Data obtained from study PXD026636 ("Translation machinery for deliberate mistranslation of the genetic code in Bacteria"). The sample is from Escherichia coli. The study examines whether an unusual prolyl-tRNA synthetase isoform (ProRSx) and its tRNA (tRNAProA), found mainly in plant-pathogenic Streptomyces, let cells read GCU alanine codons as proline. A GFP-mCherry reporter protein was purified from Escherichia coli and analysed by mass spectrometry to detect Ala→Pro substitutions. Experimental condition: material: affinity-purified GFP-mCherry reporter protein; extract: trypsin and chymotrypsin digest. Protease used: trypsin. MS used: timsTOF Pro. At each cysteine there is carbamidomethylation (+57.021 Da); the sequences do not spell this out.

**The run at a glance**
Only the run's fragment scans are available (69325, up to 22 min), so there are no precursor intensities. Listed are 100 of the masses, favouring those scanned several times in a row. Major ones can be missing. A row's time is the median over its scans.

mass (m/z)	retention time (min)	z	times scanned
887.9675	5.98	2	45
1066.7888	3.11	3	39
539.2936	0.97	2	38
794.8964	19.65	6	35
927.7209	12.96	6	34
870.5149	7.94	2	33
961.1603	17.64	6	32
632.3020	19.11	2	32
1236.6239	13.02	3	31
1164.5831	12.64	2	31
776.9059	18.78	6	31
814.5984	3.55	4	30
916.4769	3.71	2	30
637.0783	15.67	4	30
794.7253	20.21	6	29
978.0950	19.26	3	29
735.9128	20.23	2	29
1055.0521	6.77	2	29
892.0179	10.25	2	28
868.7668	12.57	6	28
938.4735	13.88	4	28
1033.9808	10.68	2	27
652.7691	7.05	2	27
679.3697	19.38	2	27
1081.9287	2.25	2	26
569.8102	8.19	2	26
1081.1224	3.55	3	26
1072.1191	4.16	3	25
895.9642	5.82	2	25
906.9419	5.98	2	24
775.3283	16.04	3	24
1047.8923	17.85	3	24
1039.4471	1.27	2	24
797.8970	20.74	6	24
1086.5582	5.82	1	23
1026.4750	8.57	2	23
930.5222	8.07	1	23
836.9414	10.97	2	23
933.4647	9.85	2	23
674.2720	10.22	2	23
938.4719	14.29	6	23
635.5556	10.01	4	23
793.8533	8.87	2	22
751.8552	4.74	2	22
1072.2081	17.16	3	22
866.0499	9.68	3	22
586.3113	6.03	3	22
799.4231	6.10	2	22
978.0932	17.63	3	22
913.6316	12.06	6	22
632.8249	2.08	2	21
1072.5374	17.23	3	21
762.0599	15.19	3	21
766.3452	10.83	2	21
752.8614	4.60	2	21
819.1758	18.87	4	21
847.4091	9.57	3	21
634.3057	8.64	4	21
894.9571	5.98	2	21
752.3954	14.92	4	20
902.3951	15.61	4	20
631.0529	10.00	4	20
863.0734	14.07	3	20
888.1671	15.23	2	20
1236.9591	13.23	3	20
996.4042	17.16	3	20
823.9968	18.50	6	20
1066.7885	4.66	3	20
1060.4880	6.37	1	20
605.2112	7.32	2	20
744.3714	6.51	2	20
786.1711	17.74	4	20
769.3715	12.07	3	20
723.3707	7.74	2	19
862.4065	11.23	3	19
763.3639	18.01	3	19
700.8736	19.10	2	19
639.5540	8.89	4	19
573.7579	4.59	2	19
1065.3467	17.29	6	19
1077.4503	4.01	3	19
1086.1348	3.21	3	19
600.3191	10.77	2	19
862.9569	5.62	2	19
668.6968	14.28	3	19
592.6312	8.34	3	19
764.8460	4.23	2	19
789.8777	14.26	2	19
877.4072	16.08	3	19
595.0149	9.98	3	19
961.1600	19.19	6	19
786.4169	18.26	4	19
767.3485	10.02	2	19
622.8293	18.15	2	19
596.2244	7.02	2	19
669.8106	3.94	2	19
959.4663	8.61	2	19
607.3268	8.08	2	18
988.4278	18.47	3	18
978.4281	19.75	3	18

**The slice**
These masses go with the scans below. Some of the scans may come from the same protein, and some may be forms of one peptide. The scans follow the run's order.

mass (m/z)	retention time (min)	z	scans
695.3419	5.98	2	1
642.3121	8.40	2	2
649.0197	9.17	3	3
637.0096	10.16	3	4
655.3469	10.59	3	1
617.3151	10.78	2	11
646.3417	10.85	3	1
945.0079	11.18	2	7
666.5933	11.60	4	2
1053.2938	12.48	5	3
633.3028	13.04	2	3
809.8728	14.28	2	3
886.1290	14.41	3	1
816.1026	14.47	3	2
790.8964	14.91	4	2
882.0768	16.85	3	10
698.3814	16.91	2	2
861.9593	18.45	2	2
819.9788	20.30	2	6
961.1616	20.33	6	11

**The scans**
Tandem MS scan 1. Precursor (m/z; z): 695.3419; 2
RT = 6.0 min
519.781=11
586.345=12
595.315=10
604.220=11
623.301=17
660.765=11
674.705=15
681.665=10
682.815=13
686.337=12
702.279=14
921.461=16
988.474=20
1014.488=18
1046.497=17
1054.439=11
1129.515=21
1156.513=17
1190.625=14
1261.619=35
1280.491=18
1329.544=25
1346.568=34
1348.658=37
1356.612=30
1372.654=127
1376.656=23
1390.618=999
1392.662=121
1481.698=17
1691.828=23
Ions assigned: 1261.619 (y11), 1129.515 (b11), 1014.488 (b10), 686.337 (precursor-H2O^2)
Match: GAADGTNWKIDNK
Estimated confidence: 0.90
Other candidates: -

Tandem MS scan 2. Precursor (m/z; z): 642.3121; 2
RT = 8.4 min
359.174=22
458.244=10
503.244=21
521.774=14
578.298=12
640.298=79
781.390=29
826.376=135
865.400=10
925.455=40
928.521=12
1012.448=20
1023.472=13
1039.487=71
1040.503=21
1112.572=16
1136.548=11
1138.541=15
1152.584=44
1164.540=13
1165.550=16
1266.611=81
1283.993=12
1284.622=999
Ions assigned: 826.376 (y6), 640.298 (y5), 1039.487 (y8), 1152.584 (y9), 925.455 (y7), 781.390 (b6), 359.174 (b3), 503.244 (y4), 1012.448 (b8), 458.244 (b4)
Match: MLNVWHACPR
Estimated confidence: 0.99
Other candidates: -

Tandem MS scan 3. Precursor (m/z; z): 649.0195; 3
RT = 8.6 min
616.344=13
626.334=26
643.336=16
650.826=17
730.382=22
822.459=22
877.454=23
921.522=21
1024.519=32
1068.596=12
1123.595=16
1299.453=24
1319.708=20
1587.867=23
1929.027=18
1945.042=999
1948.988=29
Ions assigned: 1945.042 (precursor), 1024.519 (y8), 626.334 (b6), 877.454 (y7), 730.382 (y6), 822.459 (b8), 921.522 (b9), 1319.708 (y11), 643.336 (precursor-NH3^3), 1123.595 (y9), 616.344 (y5), 1068.596 (b10)
Match: ARGQNVPVVFFNKEPSR
Estimated confidence: 0.90
Other candidates: -

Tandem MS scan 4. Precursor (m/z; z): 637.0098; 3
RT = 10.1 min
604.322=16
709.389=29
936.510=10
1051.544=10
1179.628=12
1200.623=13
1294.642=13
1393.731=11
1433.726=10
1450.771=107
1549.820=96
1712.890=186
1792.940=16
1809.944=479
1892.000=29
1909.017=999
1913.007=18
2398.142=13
Ions assigned: 1909.017 (precursor), 1809.944 (y16), 1712.890 (y15), 1450.771 (y13), 1549.820 (y14), 709.389 (y6), 1792.940 (y16-NH3), 1294.642 (y11), 1200.623 (b11), 1179.628 (y10), 1393.731 (y12), 1051.544 (y9), 936.510 (y8), 1433.726 (y13-NH3)
Match: VPYVGVDKDNLAEFSKK
Estimated confidence: 0.99
Other candidates: -

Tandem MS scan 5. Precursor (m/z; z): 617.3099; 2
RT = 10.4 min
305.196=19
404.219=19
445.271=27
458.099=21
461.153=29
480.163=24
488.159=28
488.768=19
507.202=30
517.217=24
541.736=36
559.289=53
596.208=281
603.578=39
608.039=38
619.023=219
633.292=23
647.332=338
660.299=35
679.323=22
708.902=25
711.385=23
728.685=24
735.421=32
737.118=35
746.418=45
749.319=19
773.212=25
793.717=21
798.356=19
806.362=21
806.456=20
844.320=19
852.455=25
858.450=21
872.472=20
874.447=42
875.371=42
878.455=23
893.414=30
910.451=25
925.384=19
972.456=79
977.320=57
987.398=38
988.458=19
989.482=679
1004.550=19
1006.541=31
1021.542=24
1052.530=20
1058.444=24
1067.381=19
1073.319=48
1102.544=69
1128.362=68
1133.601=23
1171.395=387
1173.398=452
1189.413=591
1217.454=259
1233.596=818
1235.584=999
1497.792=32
Ions assigned: 989.482 (y8), 647.332 (y5), 972.456 (y8-NH3), 874.447 (y7), 875.371 (b7), 988.458 (b8)
Match: MLDQVCQLAR
Estimated confidence: 0.99
Other candidates: -

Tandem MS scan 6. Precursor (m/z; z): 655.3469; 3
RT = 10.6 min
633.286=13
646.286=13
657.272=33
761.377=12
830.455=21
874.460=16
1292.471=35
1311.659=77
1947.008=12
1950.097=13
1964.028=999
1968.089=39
Ions assigned: 1964.028 (precursor), 830.455 (b7), 874.460 (y7), 633.286 (y5), 761.377 (y6)
Match: ILGRFENPYLKDDVER
Estimated confidence: 0.90
Other candidates: -

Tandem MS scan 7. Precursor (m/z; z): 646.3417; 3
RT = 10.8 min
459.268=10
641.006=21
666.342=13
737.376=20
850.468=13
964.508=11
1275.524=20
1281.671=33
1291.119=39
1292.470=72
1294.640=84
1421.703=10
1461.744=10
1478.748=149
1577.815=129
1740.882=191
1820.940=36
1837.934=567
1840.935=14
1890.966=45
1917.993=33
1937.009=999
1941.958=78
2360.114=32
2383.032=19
Against scan 4, this peptide measures about 28.00 Da heavier. Shifted by that mass: that scan's y6 to 737.376, y8 to 964.508, y13 to 1478.748, y14 to 1577.815, y15 to 1740.882.
Ions assigned: 1937.009 (precursor), 1837.934 (y16), 1740.882 (y15), 1478.748 (y13), 1577.815 (y14), 737.376 (y6), 850.468 (y7), 666.342 (y5), 964.508 (y8)
Match: VPYVGVDKDNLAEFS[Formyl]KK
Estimated confidence: 0.75
Other candidates: VPYVGVDKDNLAEFSK[Formyl]K (0.10)

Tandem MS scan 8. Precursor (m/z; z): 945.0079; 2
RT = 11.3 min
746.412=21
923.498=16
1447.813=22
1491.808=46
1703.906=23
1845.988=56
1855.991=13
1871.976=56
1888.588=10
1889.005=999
Ions assigned: 1889.005 (precursor), 1447.813 (y12)
Match: [Carbamyl]-GQNVPVVFFNKEPSRK
Estimated confidence: 0.25
Other candidates: -

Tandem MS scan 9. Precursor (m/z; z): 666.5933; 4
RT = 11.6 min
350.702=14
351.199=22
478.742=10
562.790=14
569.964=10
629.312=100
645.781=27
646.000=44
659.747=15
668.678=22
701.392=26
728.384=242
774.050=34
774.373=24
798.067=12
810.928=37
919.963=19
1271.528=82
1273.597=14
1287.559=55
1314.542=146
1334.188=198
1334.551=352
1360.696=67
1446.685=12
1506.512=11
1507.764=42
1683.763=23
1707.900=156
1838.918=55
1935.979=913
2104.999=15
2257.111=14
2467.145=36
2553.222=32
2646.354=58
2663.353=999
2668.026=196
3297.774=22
Ions assigned: 2663.353 (precursor), 1935.979 (y16), 728.384 (b6), 629.312 (b5), 1360.696 (y11), 1838.918 (y15), 646.000 (y16^3), 1507.764 (y12), 810.928 (y13^2), 919.963 (y15^2), 562.790 (y9^2), 798.067 (b20^3), 569.964 (y14^3), 478.742 (b8^2)
Match: QRTWGVPMSLFVHKDTEELHPR
Estimated confidence: 0.90
Other candidates: -

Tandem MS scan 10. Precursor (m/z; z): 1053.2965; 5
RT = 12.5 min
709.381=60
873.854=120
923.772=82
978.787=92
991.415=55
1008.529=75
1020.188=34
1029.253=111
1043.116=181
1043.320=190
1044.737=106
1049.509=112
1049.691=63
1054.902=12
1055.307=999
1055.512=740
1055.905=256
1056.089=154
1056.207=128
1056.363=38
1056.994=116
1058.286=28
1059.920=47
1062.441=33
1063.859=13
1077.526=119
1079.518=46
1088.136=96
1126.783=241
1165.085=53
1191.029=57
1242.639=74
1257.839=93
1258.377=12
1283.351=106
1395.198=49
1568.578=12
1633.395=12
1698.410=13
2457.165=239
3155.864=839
Ions assigned: none
Match: unidentified

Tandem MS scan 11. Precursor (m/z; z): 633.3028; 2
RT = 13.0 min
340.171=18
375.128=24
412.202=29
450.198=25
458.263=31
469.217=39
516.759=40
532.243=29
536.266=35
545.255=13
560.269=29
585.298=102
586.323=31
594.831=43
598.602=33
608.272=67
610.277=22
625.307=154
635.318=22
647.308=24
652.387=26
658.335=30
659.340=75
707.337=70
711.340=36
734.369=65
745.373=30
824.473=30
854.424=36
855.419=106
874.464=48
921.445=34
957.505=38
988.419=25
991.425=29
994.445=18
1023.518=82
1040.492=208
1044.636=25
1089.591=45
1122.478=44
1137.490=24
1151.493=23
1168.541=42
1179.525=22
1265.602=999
Ions assigned: 1265.602 (precursor), 1040.492 (y8), 707.337 (y6), 608.272 (y5), 1168.541 (y9), 854.424 (y7), 745.373 (b6), 658.335 (b5), 991.425 (b8), 412.202 (b3)
Match: PQWFVSMDQK
Estimated confidence: 0.99
Other candidates: -

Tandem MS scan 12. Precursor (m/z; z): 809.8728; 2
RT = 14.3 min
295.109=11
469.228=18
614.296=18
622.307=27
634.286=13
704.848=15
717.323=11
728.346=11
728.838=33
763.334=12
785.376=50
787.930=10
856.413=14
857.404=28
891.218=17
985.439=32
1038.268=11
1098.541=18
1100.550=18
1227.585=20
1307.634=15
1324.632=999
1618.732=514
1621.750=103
Ions assigned: 1324.632 (y10), 1618.732 (precursor), 785.376 (y5), 622.307 (y4), 1227.585 (y9), 469.228 (int PELE), 1098.541 (y8), 614.296 (y9^2), 856.413 (y6), 634.286 (b5), 763.334 (b6), 728.346 (y11^2), 295.109 (b2)
Match: YMPELEAYFHYR
Estimated confidence: 0.99
Other candidates: -

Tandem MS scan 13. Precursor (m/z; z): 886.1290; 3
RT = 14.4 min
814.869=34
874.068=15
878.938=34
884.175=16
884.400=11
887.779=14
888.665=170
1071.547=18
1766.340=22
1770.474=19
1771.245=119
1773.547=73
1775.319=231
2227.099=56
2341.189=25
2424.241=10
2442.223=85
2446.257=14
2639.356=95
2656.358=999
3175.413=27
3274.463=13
Ions assigned: 2656.358 (precursor), 2442.223 (y23), 2341.189 (y22), 2424.241 (y23-H2O)
Match: TLTISDNGVGMTRDEVIDHLGTIAK
Estimated confidence: 0.60
Other candidates: -

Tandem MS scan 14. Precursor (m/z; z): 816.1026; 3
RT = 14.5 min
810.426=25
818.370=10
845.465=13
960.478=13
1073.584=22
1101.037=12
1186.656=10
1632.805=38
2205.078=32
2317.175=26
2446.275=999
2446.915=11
Ions assigned: 2205.078 (y20), 810.426 (precursor-NH3^3), 1073.584 (y10), 960.478 (y9), 845.465 (y8), 1101.037 (b20^2), 1186.656 (y11)
Match: KLTTDASEWEVLLDGEKVGEVK
Estimated confidence: 0.60
Other candidates: -

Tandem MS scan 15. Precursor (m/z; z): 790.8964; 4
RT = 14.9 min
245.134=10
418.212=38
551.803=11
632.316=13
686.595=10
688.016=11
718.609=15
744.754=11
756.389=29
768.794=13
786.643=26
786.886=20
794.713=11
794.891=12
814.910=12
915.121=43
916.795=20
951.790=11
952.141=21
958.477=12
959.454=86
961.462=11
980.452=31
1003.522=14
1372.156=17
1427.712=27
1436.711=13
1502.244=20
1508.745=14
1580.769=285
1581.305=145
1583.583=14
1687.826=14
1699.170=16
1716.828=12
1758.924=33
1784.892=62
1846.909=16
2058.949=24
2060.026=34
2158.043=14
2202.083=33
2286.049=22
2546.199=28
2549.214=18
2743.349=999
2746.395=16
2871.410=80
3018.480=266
Ions assigned: 2743.349 (y24), 1580.769 (precursor^2), 3018.480 (y26), 959.454 (y9), 2871.410 (y25), 915.121 (y24^3), 418.212 (b4), 2202.083 (b19), 980.452 (y17^2), 1427.712 (b13-H2O), 786.643 (precursor-NH3^4), 2058.949 (y18), 1372.156 (y24^2), 718.609 (y25^4), 2158.043 (y19), 1003.522 (b9), 814.910 (y14^2)
Match: AAFQPVFLEVVDESYRHNVPAGSESHFK
Estimated confidence: 0.90
Other candidates: -

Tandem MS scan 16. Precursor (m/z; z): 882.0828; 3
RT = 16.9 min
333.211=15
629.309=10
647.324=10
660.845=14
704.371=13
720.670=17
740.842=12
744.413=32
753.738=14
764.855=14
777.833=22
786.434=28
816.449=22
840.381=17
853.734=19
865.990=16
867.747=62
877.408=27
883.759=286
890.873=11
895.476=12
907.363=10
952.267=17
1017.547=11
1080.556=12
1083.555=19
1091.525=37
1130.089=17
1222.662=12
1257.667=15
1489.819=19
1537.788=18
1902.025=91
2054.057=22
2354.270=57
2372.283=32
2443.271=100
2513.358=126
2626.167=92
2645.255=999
Ions assigned: none
Match: unassigned

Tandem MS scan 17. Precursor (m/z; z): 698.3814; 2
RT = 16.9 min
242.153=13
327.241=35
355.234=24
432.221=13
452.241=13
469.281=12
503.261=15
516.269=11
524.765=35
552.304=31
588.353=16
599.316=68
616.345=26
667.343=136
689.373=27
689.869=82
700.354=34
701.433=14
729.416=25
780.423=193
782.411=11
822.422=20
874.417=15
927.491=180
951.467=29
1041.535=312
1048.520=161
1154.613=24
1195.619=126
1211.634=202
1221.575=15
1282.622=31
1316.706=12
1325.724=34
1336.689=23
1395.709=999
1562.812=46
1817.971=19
Ions assigned: 1041.535 (y8), 1211.634 (y10), 780.423 (y6), 927.491 (y7), 667.343 (y5), 689.869 (precursor-NH3^2), 599.316 (b6-NH3), 327.241 (a4), 552.304 (y4), 689.373 (precursor-H2O^2), 616.345 (b6), 729.416 (b7), 355.234 (b4), 1154.613 (y9), 588.353 (a6), 701.433 (a7), 242.153 (b3), 432.221 (int GINF), 469.281 (b5)
Match: AIGINFIDTYIR
Estimated confidence: 0.90
Other candidates: -

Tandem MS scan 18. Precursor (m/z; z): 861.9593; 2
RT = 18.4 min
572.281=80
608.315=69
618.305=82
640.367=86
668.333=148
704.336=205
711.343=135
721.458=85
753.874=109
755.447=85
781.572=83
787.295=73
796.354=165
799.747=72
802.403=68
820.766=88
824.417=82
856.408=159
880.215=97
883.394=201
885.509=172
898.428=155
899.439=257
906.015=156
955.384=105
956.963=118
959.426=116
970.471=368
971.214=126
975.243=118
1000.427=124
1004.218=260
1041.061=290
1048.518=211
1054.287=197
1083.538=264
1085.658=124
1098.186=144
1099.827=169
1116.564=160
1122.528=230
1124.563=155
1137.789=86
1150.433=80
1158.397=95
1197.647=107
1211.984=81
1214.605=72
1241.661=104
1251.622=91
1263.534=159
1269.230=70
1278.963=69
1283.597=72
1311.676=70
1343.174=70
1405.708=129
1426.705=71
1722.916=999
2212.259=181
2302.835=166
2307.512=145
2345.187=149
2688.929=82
Ions assigned: 1722.916 (precursor), 970.471 (y10), 899.439 (y9), 640.367 (b6), 824.417 (y8-H2O), 1311.676 (b13)
Match: AIINDILAGMLDAGHAK
Estimated confidence: 0.90
Other candidates: -

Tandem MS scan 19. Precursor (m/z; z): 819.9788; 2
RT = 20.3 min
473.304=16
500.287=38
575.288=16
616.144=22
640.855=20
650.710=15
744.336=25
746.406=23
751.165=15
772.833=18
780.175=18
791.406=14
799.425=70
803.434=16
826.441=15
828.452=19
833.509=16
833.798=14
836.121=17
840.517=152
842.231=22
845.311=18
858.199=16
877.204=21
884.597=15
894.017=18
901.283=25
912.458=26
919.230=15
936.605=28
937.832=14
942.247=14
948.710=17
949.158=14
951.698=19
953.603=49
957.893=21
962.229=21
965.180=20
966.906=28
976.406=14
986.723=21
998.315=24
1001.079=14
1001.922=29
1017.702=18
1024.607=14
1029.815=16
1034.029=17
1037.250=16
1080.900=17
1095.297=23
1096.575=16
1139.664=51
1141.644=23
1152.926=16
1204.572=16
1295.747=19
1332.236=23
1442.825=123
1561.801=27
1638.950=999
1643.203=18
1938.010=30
Ions assigned: 1638.950 (precursor), 840.517 (y8), 1442.825 (y14), 799.425 (b8), 1139.664 (y11), 953.603 (y9), 500.287 (b5), 1295.747 (y13), 1096.575 (b11)
Match: PVFGVDALPEALALVK
Estimated confidence: 0.90
Other candidates: -

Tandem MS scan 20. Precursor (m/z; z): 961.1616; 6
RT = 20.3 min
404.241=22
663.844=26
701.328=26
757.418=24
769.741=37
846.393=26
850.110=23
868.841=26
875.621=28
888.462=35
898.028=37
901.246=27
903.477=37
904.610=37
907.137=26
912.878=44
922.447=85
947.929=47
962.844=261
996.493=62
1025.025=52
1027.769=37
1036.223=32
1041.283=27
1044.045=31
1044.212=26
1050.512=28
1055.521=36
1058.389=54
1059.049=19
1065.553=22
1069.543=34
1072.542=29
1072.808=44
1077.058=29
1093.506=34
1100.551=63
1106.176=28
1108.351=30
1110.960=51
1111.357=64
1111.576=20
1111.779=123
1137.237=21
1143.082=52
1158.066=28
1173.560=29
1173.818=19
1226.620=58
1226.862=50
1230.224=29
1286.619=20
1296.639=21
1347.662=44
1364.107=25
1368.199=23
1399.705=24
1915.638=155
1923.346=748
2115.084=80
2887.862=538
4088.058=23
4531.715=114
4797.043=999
Ions assigned: none
Match: none found

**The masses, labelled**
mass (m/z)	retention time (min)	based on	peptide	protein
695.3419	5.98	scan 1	GAADGTNWKIDNK	mglB
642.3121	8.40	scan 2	MLNVWHACPR	yfbU
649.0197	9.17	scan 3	ARGQNVPVVFFNKEPSR	mglB
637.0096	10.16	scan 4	VPYVGVDKDNLAEFSKK	mglB
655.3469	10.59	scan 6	ILGRFENPYLKDDVER	mtlD
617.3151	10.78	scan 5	MLDQVCQLAR	cysQ
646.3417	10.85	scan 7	VPYVGVDKDNLAEFS[Formyl]KK (site uncertain)	mglB
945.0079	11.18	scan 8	[Carbamyl]-GQNVPVVFFNKEPSRK (only a guess)	mglB, if the peptide is right
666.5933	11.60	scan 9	QRTWGVPMSLFVHKDTEELHPR	ileS
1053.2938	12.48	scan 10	unassigned	-
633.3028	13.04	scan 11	PQWFVSMDQK	ileS
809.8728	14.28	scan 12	YMPELEAYFHYR	orn
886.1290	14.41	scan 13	TLTISDNGVGMTRDEVIDHLGTIAK (uncertain)	htpG, if the peptide is right
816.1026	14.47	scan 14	KLTTDASEWEVLLDGEKVGEVK (uncertain)	mpl, if the peptide is right
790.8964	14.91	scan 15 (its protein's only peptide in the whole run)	AAFQPVFLEVVDESYRHNVPAGSESHFK	bolA (rests on one peptide)
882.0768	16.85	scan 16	unassigned	-
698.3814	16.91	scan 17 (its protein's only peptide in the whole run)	AIGINFIDTYIR	qorA (rests on one peptide)
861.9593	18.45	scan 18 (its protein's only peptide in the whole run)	AIINDILAGMLDAGHAK	murE (rests on one peptide)
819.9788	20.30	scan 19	PVFGVDALPEALALVK	mglB
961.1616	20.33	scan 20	unassigned	-

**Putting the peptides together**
- Scans 1, 3, 4, 7 and 19: 4 peptides of D-galactose/methyl-galactoside binding periplasmic protein MglB (mglB, P0AEE5). These scans cover residues 103-119, 254-269, 300-312 and 316-332 of its 332 residues. Scan 8 may belong here too.
- Scans 9 and 11: 2 peptides of Isoleucine--tRNA ligase (ileS, Q8XA49). These scans cover residues 419-428 and 467-488 of its 938 residues.